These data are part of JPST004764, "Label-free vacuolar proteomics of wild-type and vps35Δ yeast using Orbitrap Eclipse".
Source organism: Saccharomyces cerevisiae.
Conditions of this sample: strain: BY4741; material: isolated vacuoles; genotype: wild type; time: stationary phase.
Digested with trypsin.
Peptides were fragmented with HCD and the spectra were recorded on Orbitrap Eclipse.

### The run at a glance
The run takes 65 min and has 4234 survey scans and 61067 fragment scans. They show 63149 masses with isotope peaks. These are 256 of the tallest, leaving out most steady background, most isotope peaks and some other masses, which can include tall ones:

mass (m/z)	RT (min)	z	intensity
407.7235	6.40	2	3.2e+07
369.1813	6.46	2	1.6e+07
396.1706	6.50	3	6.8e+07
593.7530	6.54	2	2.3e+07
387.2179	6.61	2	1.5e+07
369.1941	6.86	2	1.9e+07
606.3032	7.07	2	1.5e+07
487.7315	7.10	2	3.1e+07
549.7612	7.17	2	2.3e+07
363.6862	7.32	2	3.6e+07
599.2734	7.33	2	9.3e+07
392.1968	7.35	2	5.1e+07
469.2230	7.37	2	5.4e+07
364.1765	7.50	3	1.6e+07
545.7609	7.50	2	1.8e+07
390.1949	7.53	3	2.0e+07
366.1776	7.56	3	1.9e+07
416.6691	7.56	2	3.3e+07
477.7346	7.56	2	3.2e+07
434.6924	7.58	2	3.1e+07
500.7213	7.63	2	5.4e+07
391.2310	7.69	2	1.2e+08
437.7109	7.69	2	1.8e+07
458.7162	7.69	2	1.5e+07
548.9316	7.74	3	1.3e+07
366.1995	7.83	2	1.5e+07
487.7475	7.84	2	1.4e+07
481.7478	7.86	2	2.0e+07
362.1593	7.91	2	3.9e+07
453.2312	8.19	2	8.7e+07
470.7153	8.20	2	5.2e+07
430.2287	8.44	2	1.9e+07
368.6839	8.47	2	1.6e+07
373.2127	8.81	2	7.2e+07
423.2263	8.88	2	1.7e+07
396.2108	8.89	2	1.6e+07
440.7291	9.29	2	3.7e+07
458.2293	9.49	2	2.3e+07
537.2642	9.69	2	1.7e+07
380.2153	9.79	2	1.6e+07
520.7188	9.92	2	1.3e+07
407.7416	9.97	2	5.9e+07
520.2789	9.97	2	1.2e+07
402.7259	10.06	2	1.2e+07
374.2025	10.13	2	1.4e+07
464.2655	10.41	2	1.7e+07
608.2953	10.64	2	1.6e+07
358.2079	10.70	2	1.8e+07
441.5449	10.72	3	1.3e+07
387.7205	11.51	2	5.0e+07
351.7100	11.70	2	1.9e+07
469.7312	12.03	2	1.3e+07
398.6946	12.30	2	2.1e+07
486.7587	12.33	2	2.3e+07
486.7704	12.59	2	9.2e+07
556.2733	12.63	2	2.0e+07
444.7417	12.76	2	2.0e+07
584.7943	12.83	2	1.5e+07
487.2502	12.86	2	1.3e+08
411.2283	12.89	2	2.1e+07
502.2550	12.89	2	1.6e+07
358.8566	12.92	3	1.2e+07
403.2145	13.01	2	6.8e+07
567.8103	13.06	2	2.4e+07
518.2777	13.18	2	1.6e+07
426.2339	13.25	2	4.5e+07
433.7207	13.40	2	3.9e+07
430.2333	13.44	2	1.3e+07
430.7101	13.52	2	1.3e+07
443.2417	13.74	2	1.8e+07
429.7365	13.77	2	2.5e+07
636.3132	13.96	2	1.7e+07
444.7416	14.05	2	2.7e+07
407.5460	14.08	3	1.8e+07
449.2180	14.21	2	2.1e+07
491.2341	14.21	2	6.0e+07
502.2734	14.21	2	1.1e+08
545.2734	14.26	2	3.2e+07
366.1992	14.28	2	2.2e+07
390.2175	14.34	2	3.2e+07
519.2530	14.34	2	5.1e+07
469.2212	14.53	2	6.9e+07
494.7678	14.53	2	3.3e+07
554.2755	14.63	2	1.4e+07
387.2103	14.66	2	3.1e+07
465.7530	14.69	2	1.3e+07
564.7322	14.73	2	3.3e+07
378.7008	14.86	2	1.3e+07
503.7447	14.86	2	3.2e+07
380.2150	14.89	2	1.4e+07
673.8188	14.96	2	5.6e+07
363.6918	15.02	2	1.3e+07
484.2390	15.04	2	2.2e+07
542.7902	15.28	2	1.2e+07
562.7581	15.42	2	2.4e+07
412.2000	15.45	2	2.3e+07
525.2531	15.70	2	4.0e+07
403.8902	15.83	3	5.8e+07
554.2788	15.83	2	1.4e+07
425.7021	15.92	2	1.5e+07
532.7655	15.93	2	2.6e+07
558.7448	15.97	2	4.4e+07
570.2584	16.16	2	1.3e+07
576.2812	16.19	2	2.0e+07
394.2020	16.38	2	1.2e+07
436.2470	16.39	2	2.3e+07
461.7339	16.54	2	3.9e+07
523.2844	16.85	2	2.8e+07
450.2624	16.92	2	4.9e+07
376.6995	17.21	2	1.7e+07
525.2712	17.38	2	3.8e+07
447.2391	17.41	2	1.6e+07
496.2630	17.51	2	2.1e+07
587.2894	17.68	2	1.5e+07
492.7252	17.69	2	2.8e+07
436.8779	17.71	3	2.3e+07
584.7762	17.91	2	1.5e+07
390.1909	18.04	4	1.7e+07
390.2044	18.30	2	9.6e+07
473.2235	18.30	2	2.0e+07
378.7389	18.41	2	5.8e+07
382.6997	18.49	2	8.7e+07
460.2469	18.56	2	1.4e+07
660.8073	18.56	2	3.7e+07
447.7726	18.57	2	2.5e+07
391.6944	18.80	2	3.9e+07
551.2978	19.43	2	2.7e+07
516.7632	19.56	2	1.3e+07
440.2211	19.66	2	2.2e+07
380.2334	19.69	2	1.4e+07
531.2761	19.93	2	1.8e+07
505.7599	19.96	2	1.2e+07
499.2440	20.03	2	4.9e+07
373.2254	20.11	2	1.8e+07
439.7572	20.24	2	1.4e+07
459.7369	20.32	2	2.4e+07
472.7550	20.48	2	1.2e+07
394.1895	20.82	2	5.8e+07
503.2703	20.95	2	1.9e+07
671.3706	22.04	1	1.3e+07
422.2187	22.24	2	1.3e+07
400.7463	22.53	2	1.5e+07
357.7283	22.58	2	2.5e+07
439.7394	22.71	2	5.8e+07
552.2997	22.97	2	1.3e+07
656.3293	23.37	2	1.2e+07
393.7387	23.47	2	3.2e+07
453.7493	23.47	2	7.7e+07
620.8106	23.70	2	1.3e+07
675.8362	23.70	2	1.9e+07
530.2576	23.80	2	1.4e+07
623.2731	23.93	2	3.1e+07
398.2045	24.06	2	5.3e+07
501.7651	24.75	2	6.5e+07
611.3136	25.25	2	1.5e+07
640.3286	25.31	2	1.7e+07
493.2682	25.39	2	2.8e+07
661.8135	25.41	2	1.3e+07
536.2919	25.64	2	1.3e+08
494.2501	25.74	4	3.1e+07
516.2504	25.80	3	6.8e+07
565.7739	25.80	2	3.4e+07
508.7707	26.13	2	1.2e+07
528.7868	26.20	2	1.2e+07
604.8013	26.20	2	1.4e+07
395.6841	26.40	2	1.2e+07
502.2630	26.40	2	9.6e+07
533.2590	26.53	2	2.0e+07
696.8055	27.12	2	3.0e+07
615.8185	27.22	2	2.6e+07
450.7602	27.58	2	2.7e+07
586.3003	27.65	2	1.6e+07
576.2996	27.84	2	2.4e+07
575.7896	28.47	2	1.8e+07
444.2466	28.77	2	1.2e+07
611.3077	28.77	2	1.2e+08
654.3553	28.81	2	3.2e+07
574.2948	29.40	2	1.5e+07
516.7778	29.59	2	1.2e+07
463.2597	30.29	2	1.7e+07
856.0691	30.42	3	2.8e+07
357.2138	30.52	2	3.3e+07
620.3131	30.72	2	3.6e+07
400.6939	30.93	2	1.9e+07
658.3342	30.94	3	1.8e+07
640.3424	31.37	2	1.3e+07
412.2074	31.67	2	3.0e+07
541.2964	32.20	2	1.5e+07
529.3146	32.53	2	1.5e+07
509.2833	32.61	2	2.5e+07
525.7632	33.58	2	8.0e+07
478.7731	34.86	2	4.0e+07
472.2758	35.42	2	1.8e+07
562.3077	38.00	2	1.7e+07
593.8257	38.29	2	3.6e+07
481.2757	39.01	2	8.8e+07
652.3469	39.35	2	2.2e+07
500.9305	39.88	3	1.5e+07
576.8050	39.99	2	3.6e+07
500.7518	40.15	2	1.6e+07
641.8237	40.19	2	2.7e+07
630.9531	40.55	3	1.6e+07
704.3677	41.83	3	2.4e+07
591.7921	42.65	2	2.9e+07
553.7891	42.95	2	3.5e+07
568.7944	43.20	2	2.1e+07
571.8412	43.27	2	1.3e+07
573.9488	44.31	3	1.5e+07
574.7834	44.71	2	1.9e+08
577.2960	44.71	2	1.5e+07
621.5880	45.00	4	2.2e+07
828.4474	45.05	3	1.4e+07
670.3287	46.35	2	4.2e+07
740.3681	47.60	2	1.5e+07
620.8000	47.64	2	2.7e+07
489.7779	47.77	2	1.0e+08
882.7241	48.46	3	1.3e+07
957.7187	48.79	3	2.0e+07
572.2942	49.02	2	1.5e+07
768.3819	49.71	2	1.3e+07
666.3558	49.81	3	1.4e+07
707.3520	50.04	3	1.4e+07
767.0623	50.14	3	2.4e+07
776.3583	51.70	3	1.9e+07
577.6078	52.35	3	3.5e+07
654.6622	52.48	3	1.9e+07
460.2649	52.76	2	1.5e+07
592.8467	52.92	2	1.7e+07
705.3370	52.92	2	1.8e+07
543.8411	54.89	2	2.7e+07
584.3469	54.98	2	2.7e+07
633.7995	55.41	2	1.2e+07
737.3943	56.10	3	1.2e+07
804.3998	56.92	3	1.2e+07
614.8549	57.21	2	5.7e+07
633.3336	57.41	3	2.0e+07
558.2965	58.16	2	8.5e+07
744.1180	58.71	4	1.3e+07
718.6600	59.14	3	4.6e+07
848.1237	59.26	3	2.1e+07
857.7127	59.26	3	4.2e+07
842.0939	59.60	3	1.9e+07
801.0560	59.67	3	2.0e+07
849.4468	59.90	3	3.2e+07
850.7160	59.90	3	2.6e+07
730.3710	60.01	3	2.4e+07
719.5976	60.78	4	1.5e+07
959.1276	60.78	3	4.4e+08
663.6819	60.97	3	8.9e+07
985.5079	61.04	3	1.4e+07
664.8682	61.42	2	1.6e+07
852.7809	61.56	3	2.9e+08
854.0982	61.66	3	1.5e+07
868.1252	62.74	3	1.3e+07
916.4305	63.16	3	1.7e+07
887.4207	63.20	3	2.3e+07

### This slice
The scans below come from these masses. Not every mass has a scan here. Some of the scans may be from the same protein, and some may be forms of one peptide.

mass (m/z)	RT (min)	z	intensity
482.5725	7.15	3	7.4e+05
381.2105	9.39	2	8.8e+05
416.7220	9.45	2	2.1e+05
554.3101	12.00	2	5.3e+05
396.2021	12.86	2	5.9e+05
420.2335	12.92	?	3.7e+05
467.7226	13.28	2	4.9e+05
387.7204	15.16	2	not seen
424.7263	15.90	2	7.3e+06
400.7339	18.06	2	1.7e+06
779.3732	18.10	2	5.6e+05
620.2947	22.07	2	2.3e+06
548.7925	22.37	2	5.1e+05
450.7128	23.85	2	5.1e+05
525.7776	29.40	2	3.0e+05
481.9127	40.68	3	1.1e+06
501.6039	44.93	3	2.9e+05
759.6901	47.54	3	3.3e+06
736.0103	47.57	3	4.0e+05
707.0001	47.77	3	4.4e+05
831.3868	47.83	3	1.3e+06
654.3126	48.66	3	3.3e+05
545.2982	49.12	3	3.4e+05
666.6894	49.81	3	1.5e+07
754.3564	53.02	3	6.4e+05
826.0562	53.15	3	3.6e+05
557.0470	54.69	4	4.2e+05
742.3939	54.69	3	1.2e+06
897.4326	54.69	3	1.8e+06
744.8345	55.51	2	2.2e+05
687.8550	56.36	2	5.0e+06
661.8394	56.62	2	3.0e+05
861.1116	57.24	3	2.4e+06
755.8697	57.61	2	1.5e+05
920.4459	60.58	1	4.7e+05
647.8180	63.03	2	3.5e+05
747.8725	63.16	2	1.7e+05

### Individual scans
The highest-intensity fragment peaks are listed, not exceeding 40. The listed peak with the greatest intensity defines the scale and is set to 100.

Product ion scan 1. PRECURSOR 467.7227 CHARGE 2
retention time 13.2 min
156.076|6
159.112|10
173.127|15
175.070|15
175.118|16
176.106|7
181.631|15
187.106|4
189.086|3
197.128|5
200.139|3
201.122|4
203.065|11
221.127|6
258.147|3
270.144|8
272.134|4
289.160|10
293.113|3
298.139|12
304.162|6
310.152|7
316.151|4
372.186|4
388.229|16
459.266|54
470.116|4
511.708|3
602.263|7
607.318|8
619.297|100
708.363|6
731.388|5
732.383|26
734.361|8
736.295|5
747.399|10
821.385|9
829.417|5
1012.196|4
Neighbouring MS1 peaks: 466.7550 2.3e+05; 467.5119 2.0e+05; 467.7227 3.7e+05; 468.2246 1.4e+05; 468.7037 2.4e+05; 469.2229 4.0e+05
Ranking:
- DSLC(+57.02)AVNR [0.99]
Source protein: Putative Xaa-Pro aminopeptidase FRA1 (FRA1, Q07825)
Ions assigned:
173.127 → int. SL-CO
175.070 → a2
175.118 → y1
201.122 → int. SL
203.065 → b2
272.134 → y2-NH3
289.160 → y2
298.139 → b3-H2O
310.152 → y5++
316.151 → b3
388.229 → y3
459.266 → y4
619.297 → y5
732.383 → y6

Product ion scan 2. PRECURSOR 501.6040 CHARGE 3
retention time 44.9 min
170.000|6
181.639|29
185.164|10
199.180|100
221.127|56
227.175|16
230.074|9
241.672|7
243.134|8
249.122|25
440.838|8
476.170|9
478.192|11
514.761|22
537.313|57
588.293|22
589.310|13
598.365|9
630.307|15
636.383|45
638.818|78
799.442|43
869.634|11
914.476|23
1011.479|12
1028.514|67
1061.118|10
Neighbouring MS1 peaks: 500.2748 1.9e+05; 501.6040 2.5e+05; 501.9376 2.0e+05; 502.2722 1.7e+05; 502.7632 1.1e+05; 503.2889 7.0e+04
Ranking:
- LITFNDYVSFRK [0.99]
Source protein: Putative Xaa-Pro aminopeptidase FRA1 (FRA1, Q07825)
Ions assigned:
199.180 → a2
221.127 → int. TF-CO
227.175 → b2
249.122 → int. TF
478.192 → int. TFND
514.761 → y8++
537.313 → y4
588.293 → y9++
630.307 → y10-NH3++
636.383 → y5
638.818 → y10++
799.442 → y6
914.476 → y7
1011.479 → y8-NH3
1028.514 → y8

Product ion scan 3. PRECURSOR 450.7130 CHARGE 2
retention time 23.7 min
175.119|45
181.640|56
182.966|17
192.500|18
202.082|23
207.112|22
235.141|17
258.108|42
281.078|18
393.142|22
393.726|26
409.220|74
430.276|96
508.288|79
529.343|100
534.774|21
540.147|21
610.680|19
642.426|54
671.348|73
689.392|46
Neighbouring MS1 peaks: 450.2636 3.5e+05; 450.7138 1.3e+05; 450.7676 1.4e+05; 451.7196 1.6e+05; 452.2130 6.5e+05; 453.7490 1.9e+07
Ranking:
- NDYVSFR [0.95]
Source protein: Putative Xaa-Pro aminopeptidase FRA1 (FRA1, Q07825)
Ions assigned:
175.119 → y1
202.082 → a2
393.142 → b3
409.220 → y3
508.288 → y4
671.348 → y5

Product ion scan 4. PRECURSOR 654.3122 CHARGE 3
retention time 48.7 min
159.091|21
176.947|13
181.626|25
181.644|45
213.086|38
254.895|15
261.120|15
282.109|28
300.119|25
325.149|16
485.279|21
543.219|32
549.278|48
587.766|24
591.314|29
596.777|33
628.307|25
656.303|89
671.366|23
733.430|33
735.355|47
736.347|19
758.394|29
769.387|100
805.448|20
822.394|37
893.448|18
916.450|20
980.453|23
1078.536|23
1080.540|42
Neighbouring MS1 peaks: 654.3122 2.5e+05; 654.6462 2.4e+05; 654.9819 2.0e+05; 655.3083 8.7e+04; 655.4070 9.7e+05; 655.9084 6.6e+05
Ranking:
- EHEFLIPDSASWQM(+15.99)VR [0.99]
Source protein: Putative Xaa-Pro aminopeptidase FRA1 (FRA1, Q07825)
Ions assigned:
159.091 → imm W
213.086 → int. PD
282.109 → int. PDS-H2O
300.119 → int. PDS
485.279 → y4-CH4SO
543.219 → b4
549.278 → y4
587.766 → y10-H2O++
596.777 → y10++
628.307 → a5
656.303 → b5
671.366 → y5-CH4SO
735.355 → y5
758.394 → y6-CH4SO
769.387 → b6
822.394 → y6
916.450 → y15++
980.453 → y8

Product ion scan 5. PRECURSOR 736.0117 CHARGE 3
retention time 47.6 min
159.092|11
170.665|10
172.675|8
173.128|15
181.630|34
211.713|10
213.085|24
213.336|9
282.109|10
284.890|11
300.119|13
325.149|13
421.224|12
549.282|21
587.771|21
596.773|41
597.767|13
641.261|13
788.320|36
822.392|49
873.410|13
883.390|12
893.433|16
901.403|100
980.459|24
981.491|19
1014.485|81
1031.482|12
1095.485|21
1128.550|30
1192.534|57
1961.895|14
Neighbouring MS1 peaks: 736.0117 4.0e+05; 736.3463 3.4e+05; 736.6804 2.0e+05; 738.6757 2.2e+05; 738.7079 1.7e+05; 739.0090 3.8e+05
Relative to scan 4, the neutral mass is about 245.10 Da heavier. Recurring here: that scan's y4, y6, y8 and y10++. Shifted by that mass: that scan's b4 to 788.320 (b7 here), b5 to 901.403 (b8 here), b6 to 1014.485 (b9 here).
Ranking:
- SSAEHEFLIPDSASWQM(+15.99)VR [0.99]
Source protein: Putative Xaa-Pro aminopeptidase FRA1 (FRA1, Q07825)
Ions assigned:
159.092 → imm W
213.085 → int. PD
282.109 → int. PDS-H2O
300.119 → int. PDS
421.224 → y3
549.282 → y4
587.771 → y10-H2O++
596.773 → y10++
788.320 → b7
822.392 → y6
873.410 → a8
883.390 → b8-H2O
893.433 → y7
901.403 → b8
980.459 → y8
1014.485 → b9
1031.482 → y9-CH4SO
1095.485 → y9
1192.534 → y10

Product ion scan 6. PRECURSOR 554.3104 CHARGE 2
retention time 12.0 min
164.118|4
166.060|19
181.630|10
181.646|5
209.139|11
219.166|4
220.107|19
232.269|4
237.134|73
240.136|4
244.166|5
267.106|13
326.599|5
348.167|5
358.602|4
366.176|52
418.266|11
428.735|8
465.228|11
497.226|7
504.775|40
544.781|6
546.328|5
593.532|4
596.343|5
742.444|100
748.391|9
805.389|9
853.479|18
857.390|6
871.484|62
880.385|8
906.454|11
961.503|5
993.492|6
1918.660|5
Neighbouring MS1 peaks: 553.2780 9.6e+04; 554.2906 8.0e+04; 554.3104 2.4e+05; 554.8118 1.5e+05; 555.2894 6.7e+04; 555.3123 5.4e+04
Ranking:
- VHEPVQTGLK [0.99]
Source protein: ATP synthase subunit alpha, mitochondrial (ATP1, P07251)
Ions assigned:
209.139 → a2
237.134 → b2
267.106 → int. HE
348.167 → b3-H2O
366.176 → b3
418.266 → y4
504.775 → y9++
546.328 → y5
596.343 → int. PVQTGL
742.444 → y7
853.479 → y8-H2O
871.484 → y8
961.503 → b9

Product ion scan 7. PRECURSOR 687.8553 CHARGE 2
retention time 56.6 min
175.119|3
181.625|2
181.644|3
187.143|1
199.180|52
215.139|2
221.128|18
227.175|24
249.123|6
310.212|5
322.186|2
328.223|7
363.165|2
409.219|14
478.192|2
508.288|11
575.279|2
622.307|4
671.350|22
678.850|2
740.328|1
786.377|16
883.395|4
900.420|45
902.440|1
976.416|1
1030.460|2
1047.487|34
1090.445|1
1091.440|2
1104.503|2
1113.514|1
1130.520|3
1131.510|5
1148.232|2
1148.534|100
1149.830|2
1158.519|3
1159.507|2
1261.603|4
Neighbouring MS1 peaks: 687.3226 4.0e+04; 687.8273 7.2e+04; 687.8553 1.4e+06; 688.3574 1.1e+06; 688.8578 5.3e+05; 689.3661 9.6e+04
Compared with scan 2, the neutral mass is about 128.09 Da lighter. Recurring here: scan 2's b2. Shifted by that mass: scan 2's y4 to 409.219 (y3 here), y5 to 508.288 (y4 here), y6 to 671.350 (y5 here), y7 to 786.377 (y6 here), y8 to 900.420 (y7 here).
Ranking:
- LITFNDYVSFR [0.99]
Source protein: Putative Xaa-Pro aminopeptidase FRA1 (FRA1, Q07825)
Ions assigned:
175.119 → y1
187.143 → int. IT-CO
199.180 → a2
215.139 → int. IT
221.128 → int. TF-CO
227.175 → b2
249.123 → int. TF
310.212 → b3-H2O
322.186 → y2
328.223 → b3
363.165 → int. TFN
409.219 → y3
478.192 → int. TFND
508.288 → y4
622.307 → y10-H2O++
671.350 → y5
678.850 → precursor-H2O++
786.377 → y6
883.395 → y7-NH3
900.420 → y7
1030.460 → y8-NH3
1047.487 → y8
1130.520 → y9-H2O
1131.510 → y9-NH3
1148.534 → y9

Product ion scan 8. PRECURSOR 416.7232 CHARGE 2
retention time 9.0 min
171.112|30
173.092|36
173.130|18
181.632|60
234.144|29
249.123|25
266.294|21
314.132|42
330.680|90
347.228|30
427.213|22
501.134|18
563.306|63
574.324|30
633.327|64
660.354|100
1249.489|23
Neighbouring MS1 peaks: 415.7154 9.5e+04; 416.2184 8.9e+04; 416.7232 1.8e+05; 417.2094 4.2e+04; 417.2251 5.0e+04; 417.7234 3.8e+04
Ranking:
- ATPTDLSK [0.98]
Source protein: Malate synthase 1 (MLS1, P30952)
Ions assigned:
173.092 → b2
234.144 → y2
314.132 → int. PTD
330.680 → y6++
347.228 → y3
563.306 → y5
660.354 → y6

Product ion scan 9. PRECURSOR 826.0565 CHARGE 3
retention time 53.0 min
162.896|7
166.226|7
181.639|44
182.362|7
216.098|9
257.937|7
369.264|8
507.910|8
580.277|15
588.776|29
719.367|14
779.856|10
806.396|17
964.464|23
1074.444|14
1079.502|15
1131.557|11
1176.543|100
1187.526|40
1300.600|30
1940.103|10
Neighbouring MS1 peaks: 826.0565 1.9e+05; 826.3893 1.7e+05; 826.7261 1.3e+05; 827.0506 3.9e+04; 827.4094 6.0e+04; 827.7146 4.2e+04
Ranking:
- SQASSAEHEFLIPDSASWQMVR [0.90]
Source protein: Putative Xaa-Pro aminopeptidase FRA1 (FRA1, Q07825)
Ions assigned:
216.098 → b2
588.776 → y10++
719.367 → y5
806.396 → y6
964.464 → y8
1074.444 → b10
1079.502 → y9
1176.543 → y10
1187.526 → b11
1300.600 → b12

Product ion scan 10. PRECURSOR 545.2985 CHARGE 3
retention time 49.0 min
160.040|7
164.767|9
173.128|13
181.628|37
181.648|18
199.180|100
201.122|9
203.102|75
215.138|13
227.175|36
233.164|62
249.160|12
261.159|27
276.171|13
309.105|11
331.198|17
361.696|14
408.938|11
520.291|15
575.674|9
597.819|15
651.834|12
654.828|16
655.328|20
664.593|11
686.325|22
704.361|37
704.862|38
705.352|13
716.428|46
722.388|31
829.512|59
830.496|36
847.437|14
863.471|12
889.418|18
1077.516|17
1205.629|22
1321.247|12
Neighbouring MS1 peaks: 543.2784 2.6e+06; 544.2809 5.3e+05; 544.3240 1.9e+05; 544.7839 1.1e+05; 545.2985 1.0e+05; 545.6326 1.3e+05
Ranking:
- LLVDVDKEPFFKPS [0.85]
Source protein: Malate synthase 1 (MLS1, P30952)
Ions assigned:
199.180 → a2
203.102 → y2
227.175 → b2
331.198 → y3
361.696 → y6++
520.291 → int. PFFK
654.828 → y11++
655.328 → y11++ isotope
704.361 → y12++
704.862 → y12++ isotope
705.352 → y6-NH3
722.388 → y6
1077.516 → y9-NH3

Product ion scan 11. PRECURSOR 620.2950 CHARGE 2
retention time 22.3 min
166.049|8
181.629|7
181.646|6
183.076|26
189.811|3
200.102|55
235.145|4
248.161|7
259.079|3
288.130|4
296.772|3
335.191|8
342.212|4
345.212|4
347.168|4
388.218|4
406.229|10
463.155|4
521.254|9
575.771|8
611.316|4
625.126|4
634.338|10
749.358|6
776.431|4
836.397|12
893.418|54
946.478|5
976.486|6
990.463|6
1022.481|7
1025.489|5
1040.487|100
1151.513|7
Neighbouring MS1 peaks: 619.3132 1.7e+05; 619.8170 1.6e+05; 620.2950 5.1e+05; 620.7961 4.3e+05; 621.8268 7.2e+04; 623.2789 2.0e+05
Ranking:
- AQFGSDLDASTK [0.99]
Source protein: ATP synthase subunit alpha, mitochondrial (ATP1, P07251)
Ions assigned:
183.076 → b2-NH3
200.102 → b2
248.161 → y2
335.191 → y3
347.168 → b3
388.218 → y4-H2O
406.229 → y4
521.254 → y5
575.771 → y11-H2O++
634.338 → y6
749.358 → y7
836.397 → y8
893.418 → y9
1022.481 → y10-H2O
1040.487 → y10
1151.513 → y11-NH3

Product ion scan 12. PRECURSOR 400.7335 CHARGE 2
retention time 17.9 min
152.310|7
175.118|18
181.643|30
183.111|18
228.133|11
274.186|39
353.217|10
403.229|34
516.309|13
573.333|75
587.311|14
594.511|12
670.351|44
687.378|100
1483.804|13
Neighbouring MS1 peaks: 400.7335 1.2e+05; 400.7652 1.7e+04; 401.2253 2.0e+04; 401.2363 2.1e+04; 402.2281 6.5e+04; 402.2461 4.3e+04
Ranking:
- INGIEVR [0.99]
Source protein: Putative Xaa-Pro aminopeptidase FRA1 (FRA1, Q07825)
Ions assigned:
175.118 → y1
228.133 → b2
274.186 → y2
403.229 → y3
516.309 → y4
573.333 → y5
670.351 → y6-NH3
687.378 → y6

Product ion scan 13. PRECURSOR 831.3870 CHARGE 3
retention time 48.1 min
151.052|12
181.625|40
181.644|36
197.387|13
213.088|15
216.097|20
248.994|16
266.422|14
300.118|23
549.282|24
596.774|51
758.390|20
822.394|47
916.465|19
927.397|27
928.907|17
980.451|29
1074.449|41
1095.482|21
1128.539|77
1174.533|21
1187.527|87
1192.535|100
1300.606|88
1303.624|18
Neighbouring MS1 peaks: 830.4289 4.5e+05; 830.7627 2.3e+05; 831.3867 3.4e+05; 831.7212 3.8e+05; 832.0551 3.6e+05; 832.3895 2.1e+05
Against scan 9, this peptide measures about 15.99 Da heavier. Recurring here: scan 9's b2, b10, b11 and b12. Shifted by that mass, divided by the ion's charge: scan 9's y6 to 822.394, y8 to 980.451, y9 to 1095.482, y10 to 1192.535, y10++ to 596.774.
Ranking:
- SQASSAEHEFLIPDSASWQM(+15.99)VR [0.90]
Source protein: Putative Xaa-Pro aminopeptidase FRA1 (FRA1, Q07825)
Ions assigned:
213.088 → int. PD
216.097 → b2
300.118 → int. PDS
549.282 → y4
596.774 → y10++
758.390 → y6-CH4SO
822.394 → y6
916.465 → y8-CH4SO
980.451 → y8
1074.449 → b10
1095.482 → y9
1128.539 → y10-CH4SO
1174.533 → y10-H2O
1187.527 → b11
1192.535 → y10
1300.606 → b12

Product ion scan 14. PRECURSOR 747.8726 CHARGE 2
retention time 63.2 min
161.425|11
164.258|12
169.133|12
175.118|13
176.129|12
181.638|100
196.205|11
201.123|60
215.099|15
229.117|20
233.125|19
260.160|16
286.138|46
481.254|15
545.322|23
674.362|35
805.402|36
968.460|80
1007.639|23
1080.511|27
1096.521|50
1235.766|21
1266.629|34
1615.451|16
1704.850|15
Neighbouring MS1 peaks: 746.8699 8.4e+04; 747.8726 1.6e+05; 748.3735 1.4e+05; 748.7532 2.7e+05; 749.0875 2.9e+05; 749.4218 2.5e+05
Ranking:
- DIGLQYMEAWLR [0.99]
Source protein: Malate synthase 1 (MLS1, P30952) (or a close relative)
Ions assigned:
175.118 → y1
201.123 → a2
229.117 → b2
286.138 → b3
545.322 → y4
674.362 → y5
805.402 → y6
968.460 → y7
1096.521 → y8
1266.629 → y10

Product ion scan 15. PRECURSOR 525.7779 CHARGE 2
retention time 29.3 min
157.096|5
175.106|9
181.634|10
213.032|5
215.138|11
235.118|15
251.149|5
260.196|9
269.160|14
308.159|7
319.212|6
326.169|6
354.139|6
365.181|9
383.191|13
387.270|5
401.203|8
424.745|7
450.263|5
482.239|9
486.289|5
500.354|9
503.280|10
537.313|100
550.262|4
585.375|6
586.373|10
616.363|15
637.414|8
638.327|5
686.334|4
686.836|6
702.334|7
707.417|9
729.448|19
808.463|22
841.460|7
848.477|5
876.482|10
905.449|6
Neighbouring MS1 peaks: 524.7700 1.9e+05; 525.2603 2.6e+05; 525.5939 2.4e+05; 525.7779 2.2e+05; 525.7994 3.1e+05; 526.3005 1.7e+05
Ranking:
- SSM(+15.99)LLNELK [0.90]
Source protein: Putative Xaa-Pro aminopeptidase FRA1 (FRA1, Q07825)
Ions assigned:
260.196 → y2
503.280 → y4
616.363 → y5
729.448 → y6
876.482 → y7

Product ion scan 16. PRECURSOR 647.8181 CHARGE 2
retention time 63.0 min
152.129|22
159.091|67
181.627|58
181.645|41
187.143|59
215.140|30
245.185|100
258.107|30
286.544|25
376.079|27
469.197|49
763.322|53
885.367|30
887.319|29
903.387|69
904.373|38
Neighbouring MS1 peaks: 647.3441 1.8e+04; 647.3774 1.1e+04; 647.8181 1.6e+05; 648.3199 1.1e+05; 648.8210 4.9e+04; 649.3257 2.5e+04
Ranking:
- QELDYNWTLL [0.70]
Source protein: Putative Xaa-Pro aminopeptidase FRA1 (FRA1, Q07825), if the peptide is right
Ions assigned:
159.091 → imm W
187.143 → int. TL-CO
215.140 → int. TL
245.185 → y2
258.107 → b2
469.197 → b4-NH3
763.322 → b6

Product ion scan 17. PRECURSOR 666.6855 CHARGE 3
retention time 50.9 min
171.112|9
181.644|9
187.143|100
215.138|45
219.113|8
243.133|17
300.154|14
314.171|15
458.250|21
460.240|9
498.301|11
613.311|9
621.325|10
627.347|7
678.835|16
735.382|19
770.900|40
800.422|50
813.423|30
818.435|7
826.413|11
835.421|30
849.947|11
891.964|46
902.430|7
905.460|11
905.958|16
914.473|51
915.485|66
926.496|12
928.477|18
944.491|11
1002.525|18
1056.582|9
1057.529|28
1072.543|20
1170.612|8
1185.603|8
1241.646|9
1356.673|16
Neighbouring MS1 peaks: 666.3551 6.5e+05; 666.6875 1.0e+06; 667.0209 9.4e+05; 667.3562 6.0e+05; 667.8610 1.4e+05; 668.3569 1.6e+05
Ranking:
- GIEVRPYEQIWEHLTK [0.98]
Source protein: Putative Xaa-Pro aminopeptidase FRA1 (FRA1, Q07825)
Ions assigned:
171.112 → b2
300.154 → b3
314.171 → y5++
498.301 → y4
627.347 → y5
800.422 → y12++
813.423 → y6
849.947 → y13++
905.460 → y14-H2O++
905.958 → y14-NH3++
914.473 → y14++
926.496 → y7
944.491 → b8
1072.543 → b9
1185.603 → b10

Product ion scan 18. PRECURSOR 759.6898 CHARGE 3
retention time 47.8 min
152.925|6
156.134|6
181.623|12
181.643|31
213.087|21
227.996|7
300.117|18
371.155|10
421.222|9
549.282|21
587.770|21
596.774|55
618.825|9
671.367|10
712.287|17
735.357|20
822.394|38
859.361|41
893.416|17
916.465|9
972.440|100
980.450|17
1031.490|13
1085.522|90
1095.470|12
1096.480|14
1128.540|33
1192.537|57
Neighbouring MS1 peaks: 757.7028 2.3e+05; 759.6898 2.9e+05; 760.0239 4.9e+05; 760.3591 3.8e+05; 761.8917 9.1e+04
Relative to scan 5, this peptide measures about 71.03 Da heavier. The two peak together, so the shorter may have broken off the longer in the ion source. Shared peaks include scan 5's y3, y4, y6, y7, y8, y9, y10 and y10++. Moved by the same mass: that scan's b7 to 859.361 (b8 here), b8 to 972.440 (b9 here), b9 to 1085.522 (b10 here).
Ranking:
- ASSAEHEFLIPDSASWQM(+15.99)VR [0.99]
Source protein: Putative Xaa-Pro aminopeptidase FRA1 (FRA1, Q07825)
Ions assigned:
213.087 → int. PD
300.117 → int. PDS
371.155 → int. PDSA
421.222 → y3
549.282 → y4
587.770 → y10-H2O++
596.774 → y10++
712.287 → b7
735.357 → y5
822.394 → y6
859.361 → b8
893.416 → y7
916.465 → y8-CH4SO
972.440 → b9
980.450 → y8
1031.490 → y9-CH4SO
1085.522 → b10
1095.470 → y9
1096.480 → y9 isotope
1128.540 → y10-CH4SO
1192.537 → y10

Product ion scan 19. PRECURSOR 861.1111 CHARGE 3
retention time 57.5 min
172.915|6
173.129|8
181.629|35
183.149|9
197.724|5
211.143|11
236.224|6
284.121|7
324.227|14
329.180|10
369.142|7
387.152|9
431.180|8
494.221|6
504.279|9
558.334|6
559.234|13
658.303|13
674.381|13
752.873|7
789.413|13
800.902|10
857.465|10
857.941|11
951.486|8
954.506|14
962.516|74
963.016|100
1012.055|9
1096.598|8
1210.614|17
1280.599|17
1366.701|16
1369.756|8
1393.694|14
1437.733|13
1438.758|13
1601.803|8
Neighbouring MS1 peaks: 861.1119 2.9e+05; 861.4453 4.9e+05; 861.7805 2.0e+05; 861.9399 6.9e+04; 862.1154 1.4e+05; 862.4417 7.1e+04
Ranking:
- ATEEQVPLIYAGVNGHLDGIELSR [0.90]
Source protein: ATP synthase subunit alpha, mitochondrial (ATP1, P07251)
Ions assigned:
183.149 → int. PL-CO
211.143 → int. PL
284.121 → b3-H2O
324.227 → int. PLI
329.180 → y6-NH3++
369.142 → int. EEQ-H2O
387.152 → int. EEQ
431.180 → b4
504.279 → y4
559.234 → b5
658.303 → b6
674.381 → y6
789.413 → y7
800.902 → y15++
857.465 → y16++
962.516 → y18++
963.016 → y18++ isotope
1012.055 → y19++
1210.614 → y11
1366.701 → y13
1437.733 → y14

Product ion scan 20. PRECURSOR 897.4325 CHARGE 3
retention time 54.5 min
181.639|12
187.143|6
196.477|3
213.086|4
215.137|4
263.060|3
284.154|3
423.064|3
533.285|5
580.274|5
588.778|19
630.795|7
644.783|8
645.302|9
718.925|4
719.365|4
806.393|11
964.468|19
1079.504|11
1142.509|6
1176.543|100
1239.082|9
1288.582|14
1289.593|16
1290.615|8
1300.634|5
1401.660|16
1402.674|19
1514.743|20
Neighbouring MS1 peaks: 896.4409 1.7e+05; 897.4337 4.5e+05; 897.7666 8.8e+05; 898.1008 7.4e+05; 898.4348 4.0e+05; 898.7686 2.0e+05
Against scan 9, this peptide measures about 214.13 Da heavier. Recurring here: scan 9's y5, y6, y8, y9, y10 and y10++. Shifted by that mass: that scan's b10 to 1288.582 (b12 here), b11 to 1401.660 (b13 here), b12 to 1514.743 (b14 here).
Ranking:
- ITSQASSAEHEFLIPDSASWQMVR [0.90]
Source protein: Putative Xaa-Pro aminopeptidase FRA1 (FRA1, Q07825)
Ions assigned:
187.143 → a2
213.086 → int. PD
215.137 → b2
533.285 → y4
580.274 → y10-NH3++
588.778 → y10++
644.783 → b12++
719.365 → y5
806.393 → y6
964.468 → y8
1079.504 → y9
1176.543 → y10
1288.582 → b12
1289.593 → b12 isotope
1401.660 → b13
1402.674 → b13 isotope
1514.743 → b14

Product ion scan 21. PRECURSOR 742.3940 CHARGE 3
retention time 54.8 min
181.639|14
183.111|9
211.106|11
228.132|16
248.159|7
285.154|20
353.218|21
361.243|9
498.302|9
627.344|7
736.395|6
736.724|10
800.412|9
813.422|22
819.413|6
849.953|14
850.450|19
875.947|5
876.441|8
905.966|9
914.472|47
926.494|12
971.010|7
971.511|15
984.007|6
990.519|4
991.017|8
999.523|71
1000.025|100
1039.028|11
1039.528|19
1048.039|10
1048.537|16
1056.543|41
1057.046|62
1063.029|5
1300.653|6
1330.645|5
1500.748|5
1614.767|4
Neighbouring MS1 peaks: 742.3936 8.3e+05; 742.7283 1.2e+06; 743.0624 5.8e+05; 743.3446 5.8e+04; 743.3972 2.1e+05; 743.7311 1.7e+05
Relative to scan 17, this peptide measures about 227.13 Da heavier. Shared peaks include scan 17's y4, y5, y6, y12++, y13++ and y14++.
Ranking:
- INGIEVRPYEQIWEHLTK [0.99]
Source protein: Putative Xaa-Pro aminopeptidase FRA1 (FRA1, Q07825)
Ions assigned:
211.106 → b2-NH3
228.132 → b2
248.159 → y2
285.154 → b3
361.243 → y3
498.302 → y4
627.344 → y5
736.395 → precursor-H2O+++
736.724 → precursor-NH3+++
800.412 → y12++
813.422 → y6
849.953 → y13++
850.450 → y13++ isotope
914.472 → y14++
971.010 → y15++
990.519 → y16-H2O++
991.017 → y16-NH3++
999.523 → y16++
1000.025 → y16++ isotope
1048.039 → y17-NH3++
1048.537 → y17-NH3++ isotope
1056.543 → y17++
1057.046 → y17++ isotope

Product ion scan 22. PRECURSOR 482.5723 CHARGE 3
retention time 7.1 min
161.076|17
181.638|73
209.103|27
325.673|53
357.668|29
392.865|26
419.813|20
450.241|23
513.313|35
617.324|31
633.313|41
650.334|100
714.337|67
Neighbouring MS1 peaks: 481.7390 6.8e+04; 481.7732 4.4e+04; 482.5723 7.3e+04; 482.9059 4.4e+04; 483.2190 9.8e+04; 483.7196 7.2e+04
Ranking:
- AHSISHVPGTHM(+15.99)R [0.90]
Source protein: Putative Xaa-Pro aminopeptidase FRA1 (FRA1, Q07825)
Ions assigned:
209.103 → b2
325.673 → y6-CH4SO++
357.668 → y6++
633.313 → b6
650.334 → y6-CH4SO
714.337 → y6

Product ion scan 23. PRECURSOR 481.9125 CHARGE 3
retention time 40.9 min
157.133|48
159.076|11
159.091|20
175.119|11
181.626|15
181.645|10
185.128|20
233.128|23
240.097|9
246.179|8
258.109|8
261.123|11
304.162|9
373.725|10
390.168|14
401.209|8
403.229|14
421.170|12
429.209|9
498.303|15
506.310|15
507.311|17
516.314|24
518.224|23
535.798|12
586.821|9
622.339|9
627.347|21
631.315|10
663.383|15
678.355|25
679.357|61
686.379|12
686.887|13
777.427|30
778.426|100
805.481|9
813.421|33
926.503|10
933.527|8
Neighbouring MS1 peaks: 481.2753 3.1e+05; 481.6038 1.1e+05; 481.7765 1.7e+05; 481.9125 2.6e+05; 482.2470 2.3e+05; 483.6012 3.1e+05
Compared with scan 17, the neutral mass is about 554.32 Da lighter. Shared peaks include scan 17's y4, y5, y6 and y7. Shifted by that mass: scan 17's b8 to 390.168 (b3 here), b9 to 518.224 (b4 here).
Ranking:
- PYEQIWEHLTK [0.99]
Source protein: Putative Xaa-Pro aminopeptidase FRA1 (FRA1, Q07825)
Ions assigned:
159.091 → imm W
233.128 → a2
261.123 → b2
390.168 → b3
421.170 → int. YEQ
498.303 → y4
518.224 → b4
627.347 → y5
631.315 → b5
813.421 → y6
926.503 → y7

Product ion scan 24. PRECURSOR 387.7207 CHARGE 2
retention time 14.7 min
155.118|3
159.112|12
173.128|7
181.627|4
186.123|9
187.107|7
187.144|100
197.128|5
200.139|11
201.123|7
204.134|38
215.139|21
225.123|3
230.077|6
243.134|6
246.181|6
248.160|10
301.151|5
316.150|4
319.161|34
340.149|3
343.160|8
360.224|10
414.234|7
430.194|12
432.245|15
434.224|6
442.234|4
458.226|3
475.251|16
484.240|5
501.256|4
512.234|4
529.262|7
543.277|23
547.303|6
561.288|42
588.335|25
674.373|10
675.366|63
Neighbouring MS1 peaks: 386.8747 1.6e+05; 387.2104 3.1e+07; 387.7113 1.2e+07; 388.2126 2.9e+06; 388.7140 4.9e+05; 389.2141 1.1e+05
Ranking:
- VSLDNVK [0.98]
Source protein: Malate synthase 1 (MLS1, P30952)
Ions assigned:
159.112 → a2
187.107 → b2
246.181 → y2
316.150 → int. SLD
343.160 → int. LDN
360.224 → y3
430.194 → int. SLDN
458.226 → y4-NH3
475.251 → y4
512.234 → b5-NH3
529.262 → b5
588.335 → y5
675.366 → y6

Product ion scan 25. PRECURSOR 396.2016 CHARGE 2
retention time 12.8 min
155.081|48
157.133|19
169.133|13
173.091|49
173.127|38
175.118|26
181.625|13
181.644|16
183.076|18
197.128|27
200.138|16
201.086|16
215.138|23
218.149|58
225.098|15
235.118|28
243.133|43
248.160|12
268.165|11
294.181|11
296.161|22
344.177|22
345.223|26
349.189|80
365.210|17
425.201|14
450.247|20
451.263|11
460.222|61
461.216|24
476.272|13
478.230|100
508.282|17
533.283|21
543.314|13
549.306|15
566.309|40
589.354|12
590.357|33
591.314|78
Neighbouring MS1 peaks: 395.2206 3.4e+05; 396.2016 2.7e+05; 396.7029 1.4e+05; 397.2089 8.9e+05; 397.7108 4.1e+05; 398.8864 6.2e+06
Ranking:
- EALEMAK [0.95]
Source protein: Putative Xaa-Pro aminopeptidase FRA1 (FRA1, Q07825)
Ions assigned:
173.091 → a2
183.076 → b2-H2O
200.138 → y2-H2O
201.086 → b2
215.138 → int. LE-CO
218.149 → y2
243.133 → int. LE
296.161 → y5++
349.189 → y3
425.201 → b4-H2O
460.222 → y4-H2O
478.230 → y4
591.314 → y5

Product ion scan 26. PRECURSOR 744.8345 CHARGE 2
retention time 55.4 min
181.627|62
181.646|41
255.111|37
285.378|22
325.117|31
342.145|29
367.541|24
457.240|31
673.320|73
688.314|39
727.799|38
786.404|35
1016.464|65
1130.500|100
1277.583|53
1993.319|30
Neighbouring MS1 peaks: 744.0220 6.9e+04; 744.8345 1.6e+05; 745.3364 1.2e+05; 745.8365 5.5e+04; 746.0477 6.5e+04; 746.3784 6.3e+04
Ranking:
- NPFNDDISEYFK [0.99]
Source protein: Putative Xaa-Pro aminopeptidase FRA1 (FRA1, Q07825)
Ions assigned:
342.145 → b3-NH3
457.240 → y3
673.320 → y5
786.404 → y6
1016.464 → y8
1130.500 → y9
1277.583 → y10

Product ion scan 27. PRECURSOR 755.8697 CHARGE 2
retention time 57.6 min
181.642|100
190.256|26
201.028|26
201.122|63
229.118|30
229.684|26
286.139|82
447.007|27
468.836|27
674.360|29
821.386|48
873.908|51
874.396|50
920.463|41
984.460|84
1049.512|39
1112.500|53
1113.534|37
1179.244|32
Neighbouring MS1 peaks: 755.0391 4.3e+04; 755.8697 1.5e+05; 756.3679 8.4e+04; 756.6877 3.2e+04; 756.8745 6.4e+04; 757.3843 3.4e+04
Against scan 14, this peptide measures about 15.99 Da heavier. Recurring here: that scan's b2, b3 and y5. Shifted by that mass: scan 14's y6 to 821.386, y7 to 984.460, y8 to 1112.500.
Ranking:
- DIGLQYM(+15.99)EAWLR [0.99]
Source protein: Malate synthase 1 (MLS1, P30952) (or a close relative)
Ions assigned:
201.122 → a2
229.118 → b2
286.139 → b3
674.360 → y5
821.386 → y6
920.463 → y7-CH4SO
984.460 → y7
1112.500 → y8

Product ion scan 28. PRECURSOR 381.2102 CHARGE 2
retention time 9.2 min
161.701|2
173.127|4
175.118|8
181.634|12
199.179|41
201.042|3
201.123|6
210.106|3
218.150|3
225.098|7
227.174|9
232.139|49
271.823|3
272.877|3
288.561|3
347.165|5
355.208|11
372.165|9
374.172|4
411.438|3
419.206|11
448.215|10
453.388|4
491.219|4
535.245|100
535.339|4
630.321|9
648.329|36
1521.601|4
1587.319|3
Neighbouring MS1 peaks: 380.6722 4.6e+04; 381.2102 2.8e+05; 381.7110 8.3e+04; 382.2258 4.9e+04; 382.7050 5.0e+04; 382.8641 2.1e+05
Ranking:
- ILSTDGR [0.99]
Source protein: Putative Xaa-Pro aminopeptidase FRA1 (FRA1, Q07825)
Ions assigned:
173.127 → int. LS-CO
175.118 → y1
199.179 → a2
201.123 → int. LS
227.174 → b2
232.139 → y2
347.165 → y3
448.215 → y4
535.245 → y5
630.321 → y6-H2O
648.329 → y6

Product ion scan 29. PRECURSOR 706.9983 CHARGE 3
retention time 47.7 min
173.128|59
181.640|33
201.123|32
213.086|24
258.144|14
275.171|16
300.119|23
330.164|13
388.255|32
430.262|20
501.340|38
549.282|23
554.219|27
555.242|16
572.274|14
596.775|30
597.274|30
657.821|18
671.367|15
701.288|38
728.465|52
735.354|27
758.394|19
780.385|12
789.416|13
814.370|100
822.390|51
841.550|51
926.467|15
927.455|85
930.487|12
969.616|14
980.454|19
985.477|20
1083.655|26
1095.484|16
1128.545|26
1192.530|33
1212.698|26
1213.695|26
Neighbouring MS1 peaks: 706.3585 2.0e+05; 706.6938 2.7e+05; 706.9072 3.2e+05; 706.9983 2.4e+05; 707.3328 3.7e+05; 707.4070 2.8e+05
Relative to scan 5, this peptide measures about 87.04 Da lighter. Recurring here: scan 5's y4, y6, y8, y9, y10 and y10++. Moved by the same mass: scan 5's b7 to 701.288 (b6 here), b8 to 814.370 (b7 here), b9 to 927.455 (b8 here).
Ranking:
- SAEHEFLIPDSASWQM(+15.99)VR [0.99]
Source protein: Putative Xaa-Pro aminopeptidase FRA1 (FRA1, Q07825)
Ions assigned:
300.119 → int. PDS
549.282 → y4
554.219 → b5
596.775 → y10++
597.274 → y10++ isotope
701.288 → b6
735.354 → y5
758.394 → y6-CH4SO
814.370 → b7
822.390 → y6
927.455 → b8
980.454 → y8
1095.484 → y9
1128.545 → y10-CH4SO
1192.530 → y10

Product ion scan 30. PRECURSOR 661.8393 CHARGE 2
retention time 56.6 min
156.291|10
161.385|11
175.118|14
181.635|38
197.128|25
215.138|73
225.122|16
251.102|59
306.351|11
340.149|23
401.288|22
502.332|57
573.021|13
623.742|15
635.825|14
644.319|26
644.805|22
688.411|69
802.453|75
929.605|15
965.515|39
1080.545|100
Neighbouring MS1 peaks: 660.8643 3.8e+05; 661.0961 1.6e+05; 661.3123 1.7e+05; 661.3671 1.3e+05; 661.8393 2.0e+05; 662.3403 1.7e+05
Ranking:
- ELDYNWTLLR [0.99]
Source protein: Putative Xaa-Pro aminopeptidase FRA1 (FRA1, Q07825)
Ions assigned:
175.118 → y1
215.138 → a2
225.122 → b2-H2O
340.149 → b3-H2O
401.288 → y3
502.332 → y4
688.411 → y5
802.453 → y6
965.515 → y7
1080.545 → y8

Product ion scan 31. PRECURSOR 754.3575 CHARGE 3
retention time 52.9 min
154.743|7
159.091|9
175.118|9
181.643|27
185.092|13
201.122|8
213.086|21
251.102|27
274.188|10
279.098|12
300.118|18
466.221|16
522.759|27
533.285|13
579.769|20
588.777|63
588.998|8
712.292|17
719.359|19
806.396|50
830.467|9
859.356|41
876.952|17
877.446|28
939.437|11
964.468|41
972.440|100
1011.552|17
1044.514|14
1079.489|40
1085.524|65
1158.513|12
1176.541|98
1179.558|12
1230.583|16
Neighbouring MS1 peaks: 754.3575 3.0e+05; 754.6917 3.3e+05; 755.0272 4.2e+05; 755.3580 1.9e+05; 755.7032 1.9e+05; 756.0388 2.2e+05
Relative to scan 18, this peptide measures about 16.00 Da lighter. Shared peaks include scan 18's b7, b8, b9 and b10. Shifted by that mass: scan 18's y4 to 533.285, y5 to 719.359, y6 to 806.396, y8 to 964.468, y9 to 1079.489.
Ranking:
- ASSAEHEFLIPDSASWQMVR [0.99]
Source protein: Putative Xaa-Pro aminopeptidase FRA1 (FRA1, Q07825)
Ions assigned:
159.091 → imm W
175.118 → y1
185.092 → int. PD-CO
213.086 → int. PD
274.188 → y2
300.118 → int. PDS
533.285 → y4
579.769 → y10-H2O++
588.777 → y10++
712.292 → b7
719.359 → y5
806.396 → y6
859.356 → b8
964.468 → y8
972.440 → b9
1079.489 → y9
1085.524 → b10
1176.541 → y10

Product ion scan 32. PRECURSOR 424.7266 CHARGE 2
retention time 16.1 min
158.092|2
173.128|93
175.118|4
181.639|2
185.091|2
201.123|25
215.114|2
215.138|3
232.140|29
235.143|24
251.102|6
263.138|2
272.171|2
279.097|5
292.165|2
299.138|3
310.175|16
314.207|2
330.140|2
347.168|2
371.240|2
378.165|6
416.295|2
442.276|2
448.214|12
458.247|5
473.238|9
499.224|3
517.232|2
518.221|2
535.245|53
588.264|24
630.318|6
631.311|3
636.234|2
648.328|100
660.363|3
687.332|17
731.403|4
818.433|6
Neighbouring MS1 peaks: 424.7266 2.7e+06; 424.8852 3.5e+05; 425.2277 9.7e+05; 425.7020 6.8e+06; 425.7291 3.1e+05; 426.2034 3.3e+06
Against scan 28, the neutral mass is about 87.03 Da heavier. Shared peaks include scan 28's y1, y2, y3, y4, y5 and y6. Moved by the same mass: scan 28's b2 to 314.207 (b3 here).
Ranking:
- SILSTDGR [0.99]
Source protein: Putative Xaa-Pro aminopeptidase FRA1 (FRA1, Q07825)
Ions assigned:
158.092 → y1-NH3
173.128 → a2
175.118 → y1
201.123 → b2
215.114 → y2-NH3
232.140 → y2
314.207 → b3
330.140 → y3-NH3
347.168 → y3
448.214 → y4
517.232 → y5-H2O
518.221 → y5-NH3
535.245 → y5
630.318 → y6-H2O
648.328 → y6

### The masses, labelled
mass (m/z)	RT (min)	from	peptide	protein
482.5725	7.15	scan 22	AHSISHVPGTHM(+15.99)R	FRA1
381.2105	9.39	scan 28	ILSTDGR	FRA1
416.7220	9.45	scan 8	ATPTDLSK	MLS1
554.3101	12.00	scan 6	VHEPVQTGLK	ATP1
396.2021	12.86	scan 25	EALEMAK	FRA1
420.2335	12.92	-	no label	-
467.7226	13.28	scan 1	DSLC(+57.02)AVNR	FRA1
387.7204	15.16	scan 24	VSLDNVK	MLS1
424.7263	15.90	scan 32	SILSTDGR	FRA1
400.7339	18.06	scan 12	INGIEVR	FRA1
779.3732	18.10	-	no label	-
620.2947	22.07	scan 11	AQFGSDLDASTK	ATP1
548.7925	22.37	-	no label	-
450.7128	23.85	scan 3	NDYVSFR	FRA1
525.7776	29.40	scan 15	SSM(+15.99)LLNELK	FRA1
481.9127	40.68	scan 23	PYEQIWEHLTK	FRA1
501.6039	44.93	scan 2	LITFNDYVSFRK	FRA1
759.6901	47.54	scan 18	ASSAEHEFLIPDSASWQM(+15.99)VR	FRA1
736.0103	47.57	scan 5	SSAEHEFLIPDSASWQM(+15.99)VR	FRA1
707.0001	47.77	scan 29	SAEHEFLIPDSASWQM(+15.99)VR	FRA1
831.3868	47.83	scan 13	SQASSAEHEFLIPDSASWQM(+15.99)VR	FRA1
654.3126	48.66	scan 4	EHEFLIPDSASWQM(+15.99)VR	FRA1
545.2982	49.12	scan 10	LLVDVDKEPFFKPS	MLS1
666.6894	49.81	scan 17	GIEVRPYEQIWEHLTK	FRA1
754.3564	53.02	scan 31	ASSAEHEFLIPDSASWQMVR	FRA1
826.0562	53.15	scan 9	SQASSAEHEFLIPDSASWQMVR	FRA1
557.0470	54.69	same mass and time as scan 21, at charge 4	INGIEVRPYEQIWEHLTK	FRA1
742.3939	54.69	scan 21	INGIEVRPYEQIWEHLTK	FRA1
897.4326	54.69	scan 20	ITSQASSAEHEFLIPDSASWQMVR	FRA1
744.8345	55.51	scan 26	NPFNDDISEYFK	FRA1
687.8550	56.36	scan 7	LITFNDYVSFR	FRA1
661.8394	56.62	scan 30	ELDYNWTLLR	FRA1
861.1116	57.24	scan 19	ATEEQVPLIYAGVNGHLDGIELSR	ATP1
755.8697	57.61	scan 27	DIGLQYM(+15.99)EAWLR	MLS1 (or a close relative)
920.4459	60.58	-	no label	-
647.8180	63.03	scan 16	QELDYNWTLL (uncertain)	FRA1, if the peptide is right
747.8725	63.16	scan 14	DIGLQYMEAWLR	MLS1 (or a close relative)

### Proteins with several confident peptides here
- Scans 1, 2, 3, 4, 5, 7, 9, 12, 13, 15, 17, 18, 20, 21, 22, 23, 25, 26, 28, 29, 30, 31 and 32: 21 peptides of Putative Xaa-Pro aminopeptidase FRA1 (FRA1, Q07825). These scans cover residues 12-24, 69-77, 94-101, 175-182, 190-199, 214-220, 238-249 and 368-421 of its 749 residues. Scan 16 may belong here too.
- Scans 6, 11 and 19: 3 peptides of ATP synthase subunit alpha, mitochondrial (ATP1, P07251). These scans cover residues 179-188, 441-452 and 474-497 of its 545 residues.
- Scans 8, 10, 14, 24 and 27: 4 peptides of Malate synthase 1 (MLS1, P30952). These scans cover residues 4-24, 433-444 and 546-553 of its 554 residues. 1 of the peptides could also come from a close relative.